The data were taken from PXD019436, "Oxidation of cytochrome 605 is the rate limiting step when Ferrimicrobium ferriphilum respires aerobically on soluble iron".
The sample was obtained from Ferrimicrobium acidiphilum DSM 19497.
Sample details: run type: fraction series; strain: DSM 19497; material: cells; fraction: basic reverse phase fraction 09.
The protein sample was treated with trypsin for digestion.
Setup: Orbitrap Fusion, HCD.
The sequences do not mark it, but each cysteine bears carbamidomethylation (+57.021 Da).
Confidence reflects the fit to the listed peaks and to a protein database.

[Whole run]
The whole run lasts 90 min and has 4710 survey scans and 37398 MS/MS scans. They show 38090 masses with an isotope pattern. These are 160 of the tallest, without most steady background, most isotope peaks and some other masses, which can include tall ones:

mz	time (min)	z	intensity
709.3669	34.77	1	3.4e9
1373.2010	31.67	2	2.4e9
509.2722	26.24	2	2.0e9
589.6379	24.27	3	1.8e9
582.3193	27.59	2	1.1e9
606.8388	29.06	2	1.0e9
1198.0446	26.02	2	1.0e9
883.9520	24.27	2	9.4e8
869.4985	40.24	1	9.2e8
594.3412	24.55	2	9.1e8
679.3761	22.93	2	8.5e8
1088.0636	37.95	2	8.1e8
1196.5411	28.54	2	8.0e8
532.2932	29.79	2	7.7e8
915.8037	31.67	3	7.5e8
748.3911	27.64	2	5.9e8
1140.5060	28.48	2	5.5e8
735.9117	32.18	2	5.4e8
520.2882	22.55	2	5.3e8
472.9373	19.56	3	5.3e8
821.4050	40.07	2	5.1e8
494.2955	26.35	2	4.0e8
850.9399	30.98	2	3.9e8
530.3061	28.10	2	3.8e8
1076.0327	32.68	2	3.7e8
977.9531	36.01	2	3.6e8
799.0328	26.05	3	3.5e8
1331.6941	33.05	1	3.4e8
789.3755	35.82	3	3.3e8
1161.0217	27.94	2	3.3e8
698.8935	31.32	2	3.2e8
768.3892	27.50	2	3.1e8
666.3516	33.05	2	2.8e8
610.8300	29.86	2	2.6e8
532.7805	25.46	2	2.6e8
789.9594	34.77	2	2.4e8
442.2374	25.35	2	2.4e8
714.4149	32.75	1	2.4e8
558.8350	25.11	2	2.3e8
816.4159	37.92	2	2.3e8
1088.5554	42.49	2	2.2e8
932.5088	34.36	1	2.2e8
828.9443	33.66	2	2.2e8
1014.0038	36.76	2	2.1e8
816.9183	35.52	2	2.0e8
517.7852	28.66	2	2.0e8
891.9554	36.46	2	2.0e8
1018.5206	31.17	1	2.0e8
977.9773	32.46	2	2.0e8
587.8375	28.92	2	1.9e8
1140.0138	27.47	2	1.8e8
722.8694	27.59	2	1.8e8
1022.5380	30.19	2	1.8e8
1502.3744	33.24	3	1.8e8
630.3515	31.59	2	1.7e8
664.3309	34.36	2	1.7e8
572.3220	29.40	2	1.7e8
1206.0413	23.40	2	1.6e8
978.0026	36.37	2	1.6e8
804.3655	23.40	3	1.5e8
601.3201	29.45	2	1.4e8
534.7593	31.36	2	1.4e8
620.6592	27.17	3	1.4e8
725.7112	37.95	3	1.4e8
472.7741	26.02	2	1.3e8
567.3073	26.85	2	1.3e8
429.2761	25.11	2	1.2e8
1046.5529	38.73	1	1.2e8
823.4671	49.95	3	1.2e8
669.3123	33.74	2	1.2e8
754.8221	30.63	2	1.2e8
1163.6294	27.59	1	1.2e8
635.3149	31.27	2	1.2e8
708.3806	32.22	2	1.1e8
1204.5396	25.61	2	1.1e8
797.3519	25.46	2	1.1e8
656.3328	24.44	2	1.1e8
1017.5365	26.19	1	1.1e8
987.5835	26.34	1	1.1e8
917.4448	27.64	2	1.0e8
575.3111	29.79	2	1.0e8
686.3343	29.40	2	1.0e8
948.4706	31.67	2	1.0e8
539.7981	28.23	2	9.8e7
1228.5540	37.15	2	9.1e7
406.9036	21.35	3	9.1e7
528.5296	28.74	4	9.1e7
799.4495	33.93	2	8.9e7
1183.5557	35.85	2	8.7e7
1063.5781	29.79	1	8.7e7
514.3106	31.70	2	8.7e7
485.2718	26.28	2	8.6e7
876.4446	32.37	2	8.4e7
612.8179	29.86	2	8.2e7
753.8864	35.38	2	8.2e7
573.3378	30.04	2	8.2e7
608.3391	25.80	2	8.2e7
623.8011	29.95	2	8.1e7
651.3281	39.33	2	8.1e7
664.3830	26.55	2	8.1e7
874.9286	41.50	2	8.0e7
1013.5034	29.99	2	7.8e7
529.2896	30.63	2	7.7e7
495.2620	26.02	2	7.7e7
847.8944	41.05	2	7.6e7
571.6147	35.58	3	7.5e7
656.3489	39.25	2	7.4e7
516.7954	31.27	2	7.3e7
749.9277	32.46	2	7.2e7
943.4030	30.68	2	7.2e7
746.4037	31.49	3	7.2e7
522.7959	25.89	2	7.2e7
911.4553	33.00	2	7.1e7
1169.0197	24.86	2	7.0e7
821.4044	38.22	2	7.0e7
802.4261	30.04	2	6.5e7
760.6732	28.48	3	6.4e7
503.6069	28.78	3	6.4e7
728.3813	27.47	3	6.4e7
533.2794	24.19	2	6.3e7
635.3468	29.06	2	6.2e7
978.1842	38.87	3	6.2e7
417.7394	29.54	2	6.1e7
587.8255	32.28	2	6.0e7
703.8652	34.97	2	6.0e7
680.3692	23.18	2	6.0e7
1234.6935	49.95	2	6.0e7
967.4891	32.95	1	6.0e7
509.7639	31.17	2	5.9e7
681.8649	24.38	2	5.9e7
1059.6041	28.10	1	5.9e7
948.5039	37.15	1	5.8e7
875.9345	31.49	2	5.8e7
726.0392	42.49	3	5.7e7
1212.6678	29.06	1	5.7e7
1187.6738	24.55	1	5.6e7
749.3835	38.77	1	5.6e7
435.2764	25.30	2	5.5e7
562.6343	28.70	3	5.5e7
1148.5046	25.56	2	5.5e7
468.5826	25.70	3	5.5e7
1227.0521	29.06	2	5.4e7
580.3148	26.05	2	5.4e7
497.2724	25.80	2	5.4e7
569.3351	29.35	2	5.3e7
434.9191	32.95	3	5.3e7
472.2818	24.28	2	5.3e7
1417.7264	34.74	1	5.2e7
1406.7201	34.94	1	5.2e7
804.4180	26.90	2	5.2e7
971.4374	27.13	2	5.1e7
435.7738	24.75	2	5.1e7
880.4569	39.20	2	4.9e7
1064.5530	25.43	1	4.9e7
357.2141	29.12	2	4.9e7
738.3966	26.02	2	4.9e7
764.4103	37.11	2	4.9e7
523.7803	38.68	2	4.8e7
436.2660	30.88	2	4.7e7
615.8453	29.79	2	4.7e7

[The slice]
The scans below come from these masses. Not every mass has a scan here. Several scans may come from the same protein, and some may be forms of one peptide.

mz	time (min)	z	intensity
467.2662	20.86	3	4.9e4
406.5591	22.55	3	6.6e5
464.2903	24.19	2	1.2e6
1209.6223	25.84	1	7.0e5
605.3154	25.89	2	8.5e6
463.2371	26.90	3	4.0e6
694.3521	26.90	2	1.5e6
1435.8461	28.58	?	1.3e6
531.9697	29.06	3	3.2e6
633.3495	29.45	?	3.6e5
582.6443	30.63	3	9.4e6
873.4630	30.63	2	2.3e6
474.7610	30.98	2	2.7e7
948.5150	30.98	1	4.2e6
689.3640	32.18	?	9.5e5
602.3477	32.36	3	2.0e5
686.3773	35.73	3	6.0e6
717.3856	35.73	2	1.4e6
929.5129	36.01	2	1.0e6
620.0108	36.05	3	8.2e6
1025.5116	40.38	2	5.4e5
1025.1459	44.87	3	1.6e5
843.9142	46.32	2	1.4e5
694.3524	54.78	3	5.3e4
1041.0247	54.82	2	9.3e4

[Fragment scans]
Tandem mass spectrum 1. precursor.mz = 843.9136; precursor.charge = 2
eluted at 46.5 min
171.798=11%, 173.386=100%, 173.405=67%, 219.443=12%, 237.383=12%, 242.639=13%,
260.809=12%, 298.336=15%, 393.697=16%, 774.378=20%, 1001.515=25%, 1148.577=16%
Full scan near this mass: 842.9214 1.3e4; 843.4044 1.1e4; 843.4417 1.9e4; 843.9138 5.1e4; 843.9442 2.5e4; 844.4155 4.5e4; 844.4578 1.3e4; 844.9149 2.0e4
Fragment ions: y_7+ = 774.378, y_10+ = 1001.515, y_11+ = 1148.577
Candidate: YLDFFGGILTTM[Oxidation]VGH, 0.60
From: alanine--glyoxylate transaminase (davT2, A0A0D8FY66), if the peptide is right

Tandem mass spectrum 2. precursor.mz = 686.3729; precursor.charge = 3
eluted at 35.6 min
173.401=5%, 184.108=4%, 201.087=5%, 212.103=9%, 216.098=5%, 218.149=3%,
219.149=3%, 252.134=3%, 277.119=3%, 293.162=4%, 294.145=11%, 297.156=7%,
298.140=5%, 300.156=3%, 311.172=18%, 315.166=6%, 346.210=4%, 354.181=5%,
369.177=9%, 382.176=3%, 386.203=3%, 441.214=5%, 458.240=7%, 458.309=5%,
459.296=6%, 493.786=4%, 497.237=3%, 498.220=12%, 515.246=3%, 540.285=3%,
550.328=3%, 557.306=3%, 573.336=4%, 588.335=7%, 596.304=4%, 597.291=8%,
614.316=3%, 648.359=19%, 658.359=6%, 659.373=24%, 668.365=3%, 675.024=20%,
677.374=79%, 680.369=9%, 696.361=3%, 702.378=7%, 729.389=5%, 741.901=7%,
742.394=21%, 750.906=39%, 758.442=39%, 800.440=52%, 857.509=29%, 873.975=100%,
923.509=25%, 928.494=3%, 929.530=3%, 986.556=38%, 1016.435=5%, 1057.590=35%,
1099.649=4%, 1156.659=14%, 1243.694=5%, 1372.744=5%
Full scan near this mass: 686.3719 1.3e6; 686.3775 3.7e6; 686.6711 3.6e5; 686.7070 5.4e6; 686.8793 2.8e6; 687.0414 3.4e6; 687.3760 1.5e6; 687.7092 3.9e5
Fragment ions: y_4+ = 458.309, y_5+ = 573.336, y_6+ = 702.378, y_9+ = 986.556, y_9++ = 493.786, y_10+ = 1099.649, y_10++ = 550.328, y_12++ = 658.359, y_13+ = 1372.744, y_14++ = 750.906, y_15++ = 800.440, y_16++ = 873.975, y_17++ = 923.509, y_18+++ = 648.359, b_2+ = 212.103, b_3+ = 311.172, b_4+ = 458.240, b_5+ = 557.306, b_7+ = 742.394, y_14-H2O++ = 741.901, b_3-H2O+ = 293.162, b_3-NH3+ = 294.145, b_4-NH3+ = 441.214, b_5-NH3+ = 540.285, a_2+ = 184.108, prec-H2O+++ = 680.369, internal-EIG = 300.156
Candidate: NPVFVQGSEIGKVEDAVLR, 0.99
From: Magnesium transporter MgtE (FEAC_05550, A0A0D8FXD7)
Looks chimeric with: QSVAEVVAELQAK (2+), giving b_2+ = 216.098, y_2+ = 218.149, b_3+ = 315.166, y_3+ = 346.210, b_4+ = 386.203, y_4+ = 459.296, b_5+ = 515.246, y_5+ = 588.335, b_6+ = 614.316, y_6+ = 659.373, y_7+ = 758.442, y_8+ = 857.509, y_10+ = 1057.590, y_11+ = 1156.659, y_12+ = 1243.694

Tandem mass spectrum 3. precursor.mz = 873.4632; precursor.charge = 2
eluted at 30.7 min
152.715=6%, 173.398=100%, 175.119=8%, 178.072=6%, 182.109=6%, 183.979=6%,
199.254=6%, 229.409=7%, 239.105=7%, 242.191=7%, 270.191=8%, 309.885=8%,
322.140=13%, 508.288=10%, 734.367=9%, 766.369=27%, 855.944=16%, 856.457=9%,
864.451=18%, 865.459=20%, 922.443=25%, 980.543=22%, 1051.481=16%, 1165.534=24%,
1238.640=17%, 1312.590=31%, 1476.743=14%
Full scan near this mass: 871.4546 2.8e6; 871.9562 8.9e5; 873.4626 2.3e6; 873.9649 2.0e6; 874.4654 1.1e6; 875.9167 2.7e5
Fragment ions: y_1+ = 175.119, y_4+ = 508.288, y_6+ = 766.369, y_14+ = 1476.743, b_2+ = 270.191, b_10+ = 980.543, b_12+ = 1238.640, prec-H2O++ = 864.451
Candidate: LRGPLAGLSDEEYVAR, 0.90
From: alanine--glyoxylate transaminase (davT2, A0A0D8FY66)

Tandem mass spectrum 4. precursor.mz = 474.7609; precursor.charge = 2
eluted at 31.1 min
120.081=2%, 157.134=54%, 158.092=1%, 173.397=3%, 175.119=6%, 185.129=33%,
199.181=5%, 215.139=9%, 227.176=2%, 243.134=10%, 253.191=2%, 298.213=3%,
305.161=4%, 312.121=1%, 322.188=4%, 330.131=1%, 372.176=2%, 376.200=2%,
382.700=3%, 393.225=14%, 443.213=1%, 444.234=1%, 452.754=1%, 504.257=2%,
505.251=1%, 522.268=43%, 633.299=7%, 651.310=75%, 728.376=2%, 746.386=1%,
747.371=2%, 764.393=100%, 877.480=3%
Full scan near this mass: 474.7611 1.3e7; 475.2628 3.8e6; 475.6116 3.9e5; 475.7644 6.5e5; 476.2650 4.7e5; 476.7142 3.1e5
Fragment ions: y_1+ = 175.119, y_2+ = 322.188, y_3+ = 393.225, y_4+ = 522.268, y_5+ = 651.310, y_6+ = 764.393, y_6++ = 382.700, y_7+ = 877.480, b_2+ = 185.129, b_3+ = 298.213, y_1-NH3+ = 158.092, y_2-NH3+ = 305.161, y_3-NH3+ = 376.200, y_4-H2O+ = 504.257, y_5-H2O+ = 633.299, y_6-H2O+ = 746.386, y_6-NH3+ = 747.371, a_2+ = 157.134, internal-LL-CO = 199.181, internal-LE-CO = 215.139, internal-LL = 227.176, internal-LE = 243.134, internal-EEA-H2O = 312.121, internal-EEA = 330.131, internal-LEE = 372.176, internal-LEEA = 443.213, immonium F = 120.081
Candidate: ALLEEAFR, 0.99
From: Putative glutamine amidotransferasec (FEAC_25160, A0A0D8FS27)

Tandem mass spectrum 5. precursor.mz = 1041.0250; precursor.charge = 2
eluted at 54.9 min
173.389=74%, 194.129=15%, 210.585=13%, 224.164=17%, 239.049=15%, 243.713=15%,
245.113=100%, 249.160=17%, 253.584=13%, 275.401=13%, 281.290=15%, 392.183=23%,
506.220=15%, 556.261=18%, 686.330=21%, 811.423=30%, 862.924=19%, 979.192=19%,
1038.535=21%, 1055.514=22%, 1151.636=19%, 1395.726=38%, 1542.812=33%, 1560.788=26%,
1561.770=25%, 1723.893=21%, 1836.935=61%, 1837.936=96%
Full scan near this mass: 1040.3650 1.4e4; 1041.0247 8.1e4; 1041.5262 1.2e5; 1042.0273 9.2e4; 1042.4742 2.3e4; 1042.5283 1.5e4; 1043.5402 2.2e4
Fragment ions: y_2+ = 245.113, y_10+ = 1055.514, y_14+ = 1395.726, y_15+ = 1542.812, b_3+ = 392.183, b_5+ = 686.330, b_17+ = 1836.935, a_2+ = 249.160, b_17+ isotope = 1837.936
Candidate: YLDFFGGILTTMVGHAIPE, 0.90
From: alanine--glyoxylate transaminase (davT2, A0A0D8FY66)

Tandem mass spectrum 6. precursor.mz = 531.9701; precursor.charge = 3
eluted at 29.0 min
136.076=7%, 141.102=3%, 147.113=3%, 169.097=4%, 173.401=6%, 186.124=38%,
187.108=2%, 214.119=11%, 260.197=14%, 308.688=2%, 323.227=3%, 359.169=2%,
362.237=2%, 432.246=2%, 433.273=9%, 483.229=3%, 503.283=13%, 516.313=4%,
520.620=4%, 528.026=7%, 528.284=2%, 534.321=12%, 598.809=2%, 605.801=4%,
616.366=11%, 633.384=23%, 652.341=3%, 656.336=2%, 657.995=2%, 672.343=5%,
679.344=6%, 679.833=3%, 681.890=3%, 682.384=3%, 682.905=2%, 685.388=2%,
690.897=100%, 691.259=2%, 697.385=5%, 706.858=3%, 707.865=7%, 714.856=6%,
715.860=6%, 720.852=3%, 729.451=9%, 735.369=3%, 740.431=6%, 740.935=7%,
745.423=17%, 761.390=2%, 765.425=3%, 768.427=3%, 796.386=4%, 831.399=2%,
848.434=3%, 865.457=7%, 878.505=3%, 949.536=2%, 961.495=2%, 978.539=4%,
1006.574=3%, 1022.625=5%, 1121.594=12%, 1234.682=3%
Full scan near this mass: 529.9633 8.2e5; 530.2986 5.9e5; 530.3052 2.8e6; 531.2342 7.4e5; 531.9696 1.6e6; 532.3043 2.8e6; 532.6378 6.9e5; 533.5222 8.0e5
Fragment ions: y_1+ = 147.113, y_2+ = 260.197, y_4+ = 432.246, y_5+ = 503.283, y_6+ = 616.366, y_6++ = 308.688, y_7+ = 729.451, y_10+ = 1022.625, y_12++ = 633.384, y_13++ = 690.897, y_14++ = 740.431, b_2+ = 214.119, b_8+ = 865.457, b_9+ = 978.539, y_13-H2O++ = 681.890, y_13-NH3++ = 682.384, b_8-NH3+ = 848.434, a_2+ = 186.124, internal-DSR = 359.169, y_14++ isotope = 740.935
Candidate: NVDSRPPVLIAGDLK, 0.99
From: Transcriptional regulatory protein TcrA (tcrA, A0A0D8FYZ5)

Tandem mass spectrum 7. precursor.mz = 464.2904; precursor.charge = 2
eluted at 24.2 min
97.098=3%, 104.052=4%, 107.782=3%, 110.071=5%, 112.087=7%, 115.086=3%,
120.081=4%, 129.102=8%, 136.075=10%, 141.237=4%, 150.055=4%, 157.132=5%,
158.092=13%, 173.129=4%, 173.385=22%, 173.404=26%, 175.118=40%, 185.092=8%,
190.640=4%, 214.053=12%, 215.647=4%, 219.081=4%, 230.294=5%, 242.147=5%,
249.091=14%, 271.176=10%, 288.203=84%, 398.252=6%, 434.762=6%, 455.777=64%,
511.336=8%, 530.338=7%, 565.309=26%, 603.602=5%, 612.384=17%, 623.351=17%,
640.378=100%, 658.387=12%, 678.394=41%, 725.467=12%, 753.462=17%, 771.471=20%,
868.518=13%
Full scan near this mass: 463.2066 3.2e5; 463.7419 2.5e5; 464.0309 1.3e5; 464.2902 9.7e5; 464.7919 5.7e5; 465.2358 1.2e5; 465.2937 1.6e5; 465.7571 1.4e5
Fragment ions: y_1+ = 175.118, y_2+ = 288.203, y_5+ = 658.387, y_6+ = 771.471, b_3+ = 398.252, b_4+ = 511.336, b_5+ = 640.378, b_6+ = 753.462, y_1-NH3+ = 158.092, y_2-NH3+ = 271.176, b_5-NH3+ = 623.351, a_5+ = 612.384, a_6+ = 725.467, prec-NH3++ = 455.777, immonium R-NH3 = 112.087
Candidate: RLQLELR, 0.99
From: Coproheme decarboxylase (FEAC_07300, A0A0D8FWF2)

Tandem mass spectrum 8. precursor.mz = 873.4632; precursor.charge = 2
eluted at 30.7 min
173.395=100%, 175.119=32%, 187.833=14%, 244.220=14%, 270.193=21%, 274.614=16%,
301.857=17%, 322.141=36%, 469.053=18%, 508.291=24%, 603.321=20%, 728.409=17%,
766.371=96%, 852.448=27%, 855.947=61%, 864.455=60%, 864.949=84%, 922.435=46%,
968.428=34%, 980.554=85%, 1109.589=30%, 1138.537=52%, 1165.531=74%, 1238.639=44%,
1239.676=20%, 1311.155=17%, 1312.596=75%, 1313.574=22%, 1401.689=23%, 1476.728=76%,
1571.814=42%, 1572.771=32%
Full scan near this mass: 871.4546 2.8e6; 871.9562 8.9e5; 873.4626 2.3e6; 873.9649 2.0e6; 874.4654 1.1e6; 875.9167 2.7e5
Same precursor as scan 3 and at about the same time. Recurring here: that scan's b_2+, b_10+, b_12+, y_1+, y_4+, y_6+ and y_14+.
Fragment ions: y_1+ = 175.119, y_4+ = 508.291, y_6+ = 766.371, y_8+ = 968.428, y_10+ = 1138.537, y_14+ = 1476.728, b_2+ = 270.193, b_10+ = 980.554, b_11+ = 1109.589, b_12+ = 1238.639, b_13+ = 1401.689, b_15+ = 1571.814, prec-H2O++ = 864.455, prec-NH3++ = 864.949
Candidate: LRGPLAGLSDEEYVAR, 0.99
From: alanine--glyoxylate transaminase (davT2, A0A0D8FY66)

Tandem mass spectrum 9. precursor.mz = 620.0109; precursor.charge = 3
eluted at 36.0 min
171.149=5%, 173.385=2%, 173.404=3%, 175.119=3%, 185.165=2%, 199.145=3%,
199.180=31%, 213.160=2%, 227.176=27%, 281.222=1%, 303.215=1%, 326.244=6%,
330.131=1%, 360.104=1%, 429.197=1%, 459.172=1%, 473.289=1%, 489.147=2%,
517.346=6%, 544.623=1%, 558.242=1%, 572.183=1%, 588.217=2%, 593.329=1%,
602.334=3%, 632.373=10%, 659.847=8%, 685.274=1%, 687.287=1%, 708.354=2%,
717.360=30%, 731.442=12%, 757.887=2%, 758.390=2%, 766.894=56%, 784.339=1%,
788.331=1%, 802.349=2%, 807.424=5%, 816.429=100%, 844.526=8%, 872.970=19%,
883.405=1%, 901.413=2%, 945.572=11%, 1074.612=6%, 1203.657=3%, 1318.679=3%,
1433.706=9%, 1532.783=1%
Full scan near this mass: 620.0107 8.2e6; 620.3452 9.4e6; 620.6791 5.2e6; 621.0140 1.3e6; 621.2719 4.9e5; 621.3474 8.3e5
Fragment ions: y_1+ = 175.119, y_2+ = 303.215, y_4+ = 517.346, y_5+ = 632.373, y_6+ = 731.442, y_7+ = 844.526, y_8+ = 945.572, y_8++ = 473.289, y_9+ = 1074.612, y_10+ = 1203.657, y_10++ = 602.334, y_11+ = 1318.679, y_11++ = 659.847, y_12+ = 1433.706, y_12++ = 717.360, y_13+ = 1532.783, y_13++ = 766.894, y_14++ = 816.429, y_14+++ = 544.623, y_15++ = 872.970, b_2+ = 227.176, b_3+ = 326.244, y_10-H2O++ = 593.329, y_12-H2O++ = 708.354, y_13-H2O++ = 757.887, y_14-H2O++ = 807.424, a_2+ = 199.180, internal-VV-CO = 171.149, internal-LV-CO = 185.165, internal-VV = 199.145, internal-LV = 213.160, internal-VDD = 330.131, internal-DDE = 360.104, internal-VVDD = 429.197, internal-VDDE = 459.172, internal-DDEE = 489.147, y_13-H2O++ isotope = 758.390
Candidate: ILVVDDEETLVDTLKR, 0.99
From: Transcriptional regulatory protein TcrA (tcrA, A0A0D8FYZ5)

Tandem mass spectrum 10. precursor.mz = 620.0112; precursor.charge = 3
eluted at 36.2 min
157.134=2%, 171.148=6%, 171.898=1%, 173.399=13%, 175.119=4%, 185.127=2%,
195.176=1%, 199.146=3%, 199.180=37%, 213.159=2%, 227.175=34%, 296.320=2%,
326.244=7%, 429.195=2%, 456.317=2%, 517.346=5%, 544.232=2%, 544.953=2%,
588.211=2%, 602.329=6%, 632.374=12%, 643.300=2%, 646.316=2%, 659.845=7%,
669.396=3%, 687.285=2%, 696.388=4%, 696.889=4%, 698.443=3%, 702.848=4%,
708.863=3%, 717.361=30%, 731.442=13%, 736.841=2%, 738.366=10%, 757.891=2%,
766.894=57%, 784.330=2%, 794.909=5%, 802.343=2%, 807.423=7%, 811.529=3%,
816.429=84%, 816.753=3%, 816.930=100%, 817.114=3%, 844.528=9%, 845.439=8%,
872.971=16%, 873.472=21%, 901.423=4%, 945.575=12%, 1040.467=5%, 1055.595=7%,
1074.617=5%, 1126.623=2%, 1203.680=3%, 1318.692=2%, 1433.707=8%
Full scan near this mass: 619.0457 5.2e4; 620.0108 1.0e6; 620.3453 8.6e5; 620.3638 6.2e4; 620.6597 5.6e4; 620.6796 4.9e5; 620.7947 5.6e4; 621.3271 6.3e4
The same precursor as scan 9 and at about the same time. Recurring here: scan 9's y_10++, y_11+, y_11++, y_12+, y_12++, y_13++, y_14++ and y_15++.
Fragment ions: y_1+ = 175.119, y_4+ = 517.346, y_5+ = 632.374, y_6+ = 731.442, y_7+ = 844.528, y_8+ = 945.575, y_9+ = 1074.617, y_10++ = 602.329, y_11+ = 1318.692, y_11++ = 659.845, y_12+ = 1433.707, y_12++ = 717.361, y_13++ = 766.894, y_14++ = 816.429, y_15++ = 872.971, b_2+ = 227.175, b_3+ = 326.244, y_13-H2O++ = 757.891, y_14-H2O++ = 807.423, a_2+ = 199.180, internal-VV-CO = 171.148, internal-VV = 199.146, internal-LV = 213.159, internal-VVDD = 429.195, y_14++ isotope = 816.930, y_15++ isotope = 873.472
Candidate: ILVVDDEETLVDTLKR, 0.99
From: Transcriptional regulatory protein TcrA (tcrA, A0A0D8FYZ5)

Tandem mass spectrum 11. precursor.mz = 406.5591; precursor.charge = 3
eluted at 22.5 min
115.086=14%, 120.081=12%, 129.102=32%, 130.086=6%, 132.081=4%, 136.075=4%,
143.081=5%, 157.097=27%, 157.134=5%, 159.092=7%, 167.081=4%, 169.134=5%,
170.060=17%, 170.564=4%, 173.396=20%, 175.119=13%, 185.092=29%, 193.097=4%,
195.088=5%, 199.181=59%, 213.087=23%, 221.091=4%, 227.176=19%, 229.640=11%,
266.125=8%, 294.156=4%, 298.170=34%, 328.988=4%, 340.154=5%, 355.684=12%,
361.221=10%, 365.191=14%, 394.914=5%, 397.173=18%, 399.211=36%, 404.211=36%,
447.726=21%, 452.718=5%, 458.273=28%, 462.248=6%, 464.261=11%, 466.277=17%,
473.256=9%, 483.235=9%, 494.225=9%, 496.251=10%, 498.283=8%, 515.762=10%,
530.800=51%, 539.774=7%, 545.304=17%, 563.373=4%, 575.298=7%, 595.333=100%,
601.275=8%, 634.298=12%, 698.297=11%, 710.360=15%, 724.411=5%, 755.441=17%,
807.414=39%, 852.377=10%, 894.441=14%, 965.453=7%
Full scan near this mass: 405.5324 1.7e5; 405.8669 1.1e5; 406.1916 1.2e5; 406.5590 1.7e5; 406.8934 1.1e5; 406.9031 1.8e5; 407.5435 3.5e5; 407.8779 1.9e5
Fragment ions: y_1+ = 175.119, y_3+ = 399.211, y_4+ = 498.283, y_5+ = 595.333, y_5++ = 298.170, y_6+ = 710.360, y_6++ = 355.684, y_7+ = 807.414, y_7++ = 404.211, y_8+ = 894.441, y_8++ = 447.726, y_9++ = 496.251, b_2+ = 227.176, a_2+ = 199.181, internal-PS-CO = 157.097, internal-PS-H2O = 167.081, internal-PS = 185.092, internal-PD = 213.087, internal-PSPD = 397.173, internal-PSPDP = 494.225
Candidate: LLPSPDPVSHR, 0.99
From: Triosephosphate isomerase (tpiA, A0A0D8FUA2)

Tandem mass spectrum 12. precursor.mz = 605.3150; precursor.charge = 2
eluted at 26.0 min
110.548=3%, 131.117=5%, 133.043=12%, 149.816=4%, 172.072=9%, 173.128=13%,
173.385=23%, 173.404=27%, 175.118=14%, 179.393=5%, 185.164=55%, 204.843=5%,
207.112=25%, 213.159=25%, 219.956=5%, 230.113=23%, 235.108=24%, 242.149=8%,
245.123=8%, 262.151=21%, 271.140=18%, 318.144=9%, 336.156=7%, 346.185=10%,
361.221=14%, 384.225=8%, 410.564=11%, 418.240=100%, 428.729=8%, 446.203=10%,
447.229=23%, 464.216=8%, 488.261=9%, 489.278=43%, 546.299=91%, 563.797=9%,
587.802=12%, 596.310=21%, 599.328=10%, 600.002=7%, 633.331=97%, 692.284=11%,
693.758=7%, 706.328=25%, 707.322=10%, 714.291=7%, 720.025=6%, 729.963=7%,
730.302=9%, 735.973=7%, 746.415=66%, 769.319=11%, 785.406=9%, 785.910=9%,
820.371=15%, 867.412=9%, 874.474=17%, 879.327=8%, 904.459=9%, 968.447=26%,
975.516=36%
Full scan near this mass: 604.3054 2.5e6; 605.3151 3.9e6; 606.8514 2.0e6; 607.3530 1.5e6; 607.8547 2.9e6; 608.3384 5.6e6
Fragment ions: y_1+ = 175.118, y_3+ = 346.185, y_4+ = 447.229, y_5+ = 546.299, y_6+ = 633.331, y_7+ = 746.415, y_8+ = 874.474, y_9+ = 975.516, y_9++ = 488.261, b_2+ = 235.108, b_3+ = 336.156, b_4+ = 464.216, y_8-H2O++ = 428.729, b_3-H2O+ = 318.144, b_4-H2O+ = 446.203, a_2+ = 207.112, prec-H2O++ = 596.310, internal-GN = 172.072, internal-TQ = 230.113, internal-QI = 242.149
Candidate: SFTQISVTGNR, 0.99
From: alanine--glyoxylate transaminase (davT2, A0A0D8FY66)

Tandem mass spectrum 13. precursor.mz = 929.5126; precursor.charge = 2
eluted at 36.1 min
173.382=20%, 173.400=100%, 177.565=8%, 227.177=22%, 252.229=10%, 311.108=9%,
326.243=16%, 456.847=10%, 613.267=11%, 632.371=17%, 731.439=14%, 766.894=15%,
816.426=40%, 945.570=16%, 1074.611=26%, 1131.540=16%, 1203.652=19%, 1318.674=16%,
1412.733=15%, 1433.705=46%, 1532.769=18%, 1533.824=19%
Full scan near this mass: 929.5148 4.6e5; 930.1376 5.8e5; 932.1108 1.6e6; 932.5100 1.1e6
The same neutral mass as scan 9, in a different charge state and at about the same time. Recurring here: scan 9's y_8+, y_9+, y_10+, y_11+, y_12+, y_13+, y_13++ and y_14++.
Fragment ions: y_5+ = 632.371, y_6+ = 731.439, y_8+ = 945.570, y_9+ = 1074.611, y_10+ = 1203.652, y_11+ = 1318.674, y_12+ = 1433.705, y_13+ = 1532.769, y_13++ = 766.894, y_14++ = 816.426, b_2+ = 227.177, b_3+ = 326.243
Candidate: ILVVDDEETLVDTLKR, 0.99
From: Transcriptional regulatory protein TcrA (tcrA, A0A0D8FYZ5)

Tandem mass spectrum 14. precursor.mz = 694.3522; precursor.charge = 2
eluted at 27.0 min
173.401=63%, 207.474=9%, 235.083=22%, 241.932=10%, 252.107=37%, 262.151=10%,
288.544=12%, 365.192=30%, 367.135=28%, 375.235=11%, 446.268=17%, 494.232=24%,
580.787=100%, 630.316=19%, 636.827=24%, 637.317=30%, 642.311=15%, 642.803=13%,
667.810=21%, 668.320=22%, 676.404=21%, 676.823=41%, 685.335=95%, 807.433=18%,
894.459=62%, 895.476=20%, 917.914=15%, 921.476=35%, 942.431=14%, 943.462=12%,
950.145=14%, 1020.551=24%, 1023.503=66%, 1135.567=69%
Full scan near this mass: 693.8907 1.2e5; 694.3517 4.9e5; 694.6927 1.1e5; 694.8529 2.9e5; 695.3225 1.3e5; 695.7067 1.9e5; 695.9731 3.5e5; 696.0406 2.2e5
Fragment ions: y_2+ = 262.151, y_3+ = 375.235, y_4+ = 446.268, y_8+ = 894.459, y_9+ = 1023.503, y_10++ = 580.787, y_11++ = 630.316, b_4+ = 365.192, b_5+ = 494.232, b_9+ = 942.431, prec-H2O++ = 685.335
Candidate: AGVHEGYLDALSR, 0.99
From: Putative glutamine amidotransferasec (FEAC_25160, A0A0D8FS27)

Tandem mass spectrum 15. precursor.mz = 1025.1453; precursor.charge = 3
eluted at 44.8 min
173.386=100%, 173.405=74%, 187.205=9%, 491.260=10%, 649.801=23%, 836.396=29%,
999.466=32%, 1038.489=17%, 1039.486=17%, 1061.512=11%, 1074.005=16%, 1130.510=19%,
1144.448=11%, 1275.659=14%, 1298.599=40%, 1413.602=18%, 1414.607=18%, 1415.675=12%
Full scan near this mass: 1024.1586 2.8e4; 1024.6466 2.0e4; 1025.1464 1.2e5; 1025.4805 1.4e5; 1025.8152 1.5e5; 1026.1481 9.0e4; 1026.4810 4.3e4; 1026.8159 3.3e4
Fragment ions: y_8+ = 836.396, y_9+ = 999.466, y_10+ = 1130.510, y_12+ = 1298.599, y_12++ = 649.801, y_13+ = 1413.602, b_10+ = 1061.512, b_12+ = 1275.659, y_13+ isotope = 1414.607
Candidate: DLISSVDALM[Oxidation]LTGGGDVDPAMYGETVSSEK, 0.60
From: Putative glutamine amidotransferasec (FEAC_25160, A0A0D8FS27), if the peptide is right

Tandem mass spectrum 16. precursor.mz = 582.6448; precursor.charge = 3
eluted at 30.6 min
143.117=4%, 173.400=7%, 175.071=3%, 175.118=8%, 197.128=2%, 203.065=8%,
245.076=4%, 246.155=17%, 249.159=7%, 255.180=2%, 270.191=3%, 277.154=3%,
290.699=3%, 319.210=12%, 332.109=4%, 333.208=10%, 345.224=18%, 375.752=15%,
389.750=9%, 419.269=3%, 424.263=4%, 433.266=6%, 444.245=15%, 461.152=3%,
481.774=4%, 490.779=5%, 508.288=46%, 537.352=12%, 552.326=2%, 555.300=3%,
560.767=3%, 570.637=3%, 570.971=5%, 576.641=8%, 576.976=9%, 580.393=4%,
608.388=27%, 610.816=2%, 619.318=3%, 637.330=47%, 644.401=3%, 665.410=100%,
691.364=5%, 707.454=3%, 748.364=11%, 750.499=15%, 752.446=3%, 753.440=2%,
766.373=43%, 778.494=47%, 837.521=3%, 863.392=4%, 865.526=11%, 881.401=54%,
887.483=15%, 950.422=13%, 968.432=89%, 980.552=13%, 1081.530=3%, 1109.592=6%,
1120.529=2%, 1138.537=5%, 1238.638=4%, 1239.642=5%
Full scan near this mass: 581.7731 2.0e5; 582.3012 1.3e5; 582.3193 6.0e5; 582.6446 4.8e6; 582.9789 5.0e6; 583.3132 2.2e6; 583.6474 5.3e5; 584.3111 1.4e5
The same neutral mass as scan 3, in a different charge state and at about the same time. The peaks in common include scan 3's b_2+, b_10+, b_12+, y_1+, y_4+ and y_6+.
Fragment ions: y_1+ = 175.118, y_2+ = 246.155, y_3+ = 345.224, y_4+ = 508.288, y_5+ = 637.330, y_6+ = 766.373, y_7+ = 881.401, y_8+ = 968.432, y_10+ = 1138.537, b_2+ = 270.191, b_4+ = 424.263, b_5+ = 537.352, b_6+ = 608.388, b_7+ = 665.410, b_7++ = 333.208, b_8+ = 778.494, b_8++ = 389.750, b_9+ = 865.526, b_9++ = 433.266, b_10+ = 980.552, b_10++ = 490.779, b_11+ = 1109.592, b_11++ = 555.300, b_12+ = 1238.638, y_5-H2O+ = 619.318, y_6-H2O+ = 748.364, y_7-H2O+ = 863.392, y_8-H2O+ = 950.422, y_10-H2O+ = 1120.529, y_10-H2O++ = 560.767, b_10-H2O++ = 481.774, b_12-H2O++ = 610.816, a_6+ = 580.393, a_8+ = 750.499, prec-H2O+++ = 576.641, internal-SD-CO = 175.071, internal-SD = 203.065, internal-DE = 245.076, internal-SDE = 332.109, internal-SDEE = 461.152, prec-H2O+++ isotope = 576.976, b_12+ isotope = 1239.642
Candidate: LRGPLAGLSDEEYVAR, 0.99
From: alanine--glyoxylate transaminase (davT2, A0A0D8FY66)

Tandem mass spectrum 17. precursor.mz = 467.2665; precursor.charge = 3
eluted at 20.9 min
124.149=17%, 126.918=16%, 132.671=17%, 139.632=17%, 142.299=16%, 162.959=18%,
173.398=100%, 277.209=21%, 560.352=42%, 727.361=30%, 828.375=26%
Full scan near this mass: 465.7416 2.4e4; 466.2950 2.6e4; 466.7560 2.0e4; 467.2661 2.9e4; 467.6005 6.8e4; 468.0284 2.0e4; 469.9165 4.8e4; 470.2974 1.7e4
Fragment ions: y_5+ = 560.352, b_6+ = 727.361
Candidate: RPVVCDIASVKR, 0.60
From: Prephenate dehydrogenase (FEAC_23620, A0A0D8FRH6), if the peptide is right

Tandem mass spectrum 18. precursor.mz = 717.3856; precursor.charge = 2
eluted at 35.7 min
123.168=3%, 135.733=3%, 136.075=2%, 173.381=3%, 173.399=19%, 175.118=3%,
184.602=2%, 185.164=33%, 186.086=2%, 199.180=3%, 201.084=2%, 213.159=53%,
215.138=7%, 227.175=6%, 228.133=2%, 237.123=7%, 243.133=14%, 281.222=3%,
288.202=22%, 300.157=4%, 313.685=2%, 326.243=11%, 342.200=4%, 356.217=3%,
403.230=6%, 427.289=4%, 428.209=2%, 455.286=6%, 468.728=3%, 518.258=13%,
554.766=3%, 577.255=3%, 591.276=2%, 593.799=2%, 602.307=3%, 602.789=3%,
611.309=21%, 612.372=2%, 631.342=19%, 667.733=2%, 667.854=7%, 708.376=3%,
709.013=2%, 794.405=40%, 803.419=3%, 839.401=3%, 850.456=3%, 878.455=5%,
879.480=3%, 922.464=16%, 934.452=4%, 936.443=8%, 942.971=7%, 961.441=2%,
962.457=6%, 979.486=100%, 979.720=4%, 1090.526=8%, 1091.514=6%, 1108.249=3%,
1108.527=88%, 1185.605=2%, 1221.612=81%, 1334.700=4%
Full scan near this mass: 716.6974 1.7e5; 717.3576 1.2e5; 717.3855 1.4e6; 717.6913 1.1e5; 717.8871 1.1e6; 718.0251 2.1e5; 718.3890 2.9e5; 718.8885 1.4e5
Fragment ions: y_1+ = 175.118, y_2+ = 288.202, y_3+ = 403.230, y_4+ = 518.258, y_5+ = 631.342, y_6+ = 794.405, y_7+ = 922.464, y_8+ = 979.486, y_9+ = 1108.527, y_9++ = 554.766, y_10+ = 1221.612, y_10++ = 611.309, y_11+ = 1334.700, y_11++ = 667.854, b_2+ = 213.159, b_3+ = 326.243, b_4+ = 455.286, y_8-NH3+ = 962.457, y_9-H2O+ = 1090.526, y_10-H2O++ = 602.307, y_10-NH3++ = 602.789, a_2+ = 185.164, a_4+ = 427.289, prec-H2O++ = 708.376, internal-GQ = 186.086, internal-LL-CO = 199.180, internal-LE-CO = 215.138, internal-LL = 227.175, internal-LE = 243.133, internal-LEG = 300.157, internal-LLE = 356.217, immonium Y = 136.075
Candidate: VLLEGQYLDDLR, 0.99
From: Anaerobic sulfite reductase subunit B (asrB, A0A0D8FXQ2)

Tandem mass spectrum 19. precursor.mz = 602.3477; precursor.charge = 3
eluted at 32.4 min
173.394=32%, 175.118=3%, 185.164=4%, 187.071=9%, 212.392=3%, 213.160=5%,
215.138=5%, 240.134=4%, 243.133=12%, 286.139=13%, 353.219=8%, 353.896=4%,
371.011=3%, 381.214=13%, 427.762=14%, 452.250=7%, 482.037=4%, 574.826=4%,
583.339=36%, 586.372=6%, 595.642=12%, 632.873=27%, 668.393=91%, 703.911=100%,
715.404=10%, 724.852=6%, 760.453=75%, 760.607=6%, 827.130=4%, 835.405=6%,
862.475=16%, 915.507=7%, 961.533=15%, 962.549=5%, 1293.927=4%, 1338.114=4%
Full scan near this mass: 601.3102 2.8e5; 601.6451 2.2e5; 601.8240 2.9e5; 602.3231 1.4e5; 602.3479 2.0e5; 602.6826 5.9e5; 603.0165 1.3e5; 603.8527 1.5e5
Fragment ions: y_1+ = 175.118, y_7++ = 427.762, y_10++ = 583.339, y_11++ = 632.873, y_12++ = 668.393, y_13++ = 703.911, y_14++ = 760.453, b_2+ = 187.071, b_3+ = 286.139, y_10-NH3++ = 574.826, b_4-H2O+ = 381.214, b_5-H2O+ = 452.250, internal-VL-CO = 185.164, internal-VL = 213.160
Candidate: EGVLAAVPVDAREPIIR, 0.99
From: Magnesium transporter MgtE (FEAC_05550, A0A0D8FXD7)

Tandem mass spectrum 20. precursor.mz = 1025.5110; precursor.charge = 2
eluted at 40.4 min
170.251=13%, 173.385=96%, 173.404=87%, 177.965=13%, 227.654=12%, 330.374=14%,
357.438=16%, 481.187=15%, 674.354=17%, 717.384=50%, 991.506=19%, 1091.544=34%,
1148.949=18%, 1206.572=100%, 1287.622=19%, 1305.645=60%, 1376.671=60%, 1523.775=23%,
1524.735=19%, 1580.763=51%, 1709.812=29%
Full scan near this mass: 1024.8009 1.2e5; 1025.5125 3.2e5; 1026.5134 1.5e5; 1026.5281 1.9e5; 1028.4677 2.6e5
Fragment ions: y_7+ = 717.384, y_10+ = 1091.544, y_11+ = 1206.572, y_12+ = 1305.645, y_13+ = 1376.671, y_15+ = 1580.763, y_16+ = 1709.812, b_7+ = 674.354, y_12-H2O+ = 1287.622
Candidate: GLVAEGFAVDTCLN[Deamidated]GLDGIK, 0.75
From: Transcriptional regulatory protein TcrA (tcrA, A0A0D8FYZ5), if the peptide is right

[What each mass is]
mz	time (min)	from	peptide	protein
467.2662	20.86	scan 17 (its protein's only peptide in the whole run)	RPVVCDIASVKR (uncertain)	Prephenate dehydrogenase (A0A0D8FRH6), if the peptide is right (rests on one peptide)
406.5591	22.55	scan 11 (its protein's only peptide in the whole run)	LLPSPDPVSHR	tpiA (rests on one peptide)
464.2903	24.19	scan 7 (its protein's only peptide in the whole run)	RLQLELR	Coproheme decarboxylase (A0A0D8FWF2) (rests on one peptide)
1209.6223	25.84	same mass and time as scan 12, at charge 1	SFTQISVTGNR	davT2
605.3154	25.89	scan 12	SFTQISVTGNR	davT2
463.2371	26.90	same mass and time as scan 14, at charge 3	AGVHEGYLDALSR	Putative glutamine amidotransferasec (A0A0D8FS27)
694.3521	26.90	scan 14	AGVHEGYLDALSR	Putative glutamine amidotransferasec (A0A0D8FS27)
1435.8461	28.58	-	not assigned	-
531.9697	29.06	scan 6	NVDSRPPVLIAGDLK	tcrA
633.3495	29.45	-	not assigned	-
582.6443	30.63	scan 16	LRGPLAGLSDEEYVAR	davT2
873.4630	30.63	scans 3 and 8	LRGPLAGLSDEEYVAR	davT2
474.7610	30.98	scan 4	ALLEEAFR	Putative glutamine amidotransferasec (A0A0D8FS27)
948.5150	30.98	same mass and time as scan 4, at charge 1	ALLEEAFR	Putative glutamine amidotransferasec (A0A0D8FS27)
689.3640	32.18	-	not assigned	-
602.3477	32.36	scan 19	EGVLAAVPVDAREPIIR	Magnesium transporter MgtE (A0A0D8FXD7)
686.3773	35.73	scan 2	NPVFVQGSEIGKVEDAVLR	Magnesium transporter MgtE (A0A0D8FXD7)
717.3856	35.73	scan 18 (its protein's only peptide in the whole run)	VLLEGQYLDDLR	asrB (rests on one peptide)
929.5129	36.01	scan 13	ILVVDDEETLVDTLKR	tcrA
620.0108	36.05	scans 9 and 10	ILVVDDEETLVDTLKR	tcrA
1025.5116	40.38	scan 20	GLVAEGFAVDTCLN[Deamidated]GLDGIK (uncertain)	tcrA, if the peptide is right
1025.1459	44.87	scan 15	DLISSVDALM[Oxidation]LTGGGDVDPAMYGETVSSEK (uncertain)	Putative glutamine amidotransferasec (A0A0D8FS27), if the peptide is right
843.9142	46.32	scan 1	YLDFFGGILTTM[Oxidation]VGH (uncertain)	davT2, if the peptide is right
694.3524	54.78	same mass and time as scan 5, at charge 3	YLDFFGGILTTMVGHAIPE	davT2
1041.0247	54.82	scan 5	YLDFFGGILTTMVGHAIPE	davT2

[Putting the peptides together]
- Scans 2 and 19: 2 peptides of Magnesium transporter MgtE (FEAC_05550, A0A0D8FXD7). These scans cover residues 13-31 and 258-274 of its 415 residues.
- Scans 3, 5, 8, 12 and 16: 3 peptides of alanine--glyoxylate transaminase (davT2, A0A0D8FY66). These scans cover residues 43-61, 140-150 and 171-186 of its 428 residues. Scan 1 may belong here too.
- Scans 4 and 14: 2 peptides of Putative glutamine amidotransferasec (FEAC_25160, A0A0D8FS27). These scans cover residues 16-28 and 97-104 of its 230 residues. Scan 15 may belong here too.
- Scans 6, 9, 10 and 13: 2 peptides of Transcriptional regulatory protein TcrA (tcrA, A0A0D8FYZ5). These scans cover residues 3-18 and 119-133 of its 238 residues. Scan 20 may belong here too.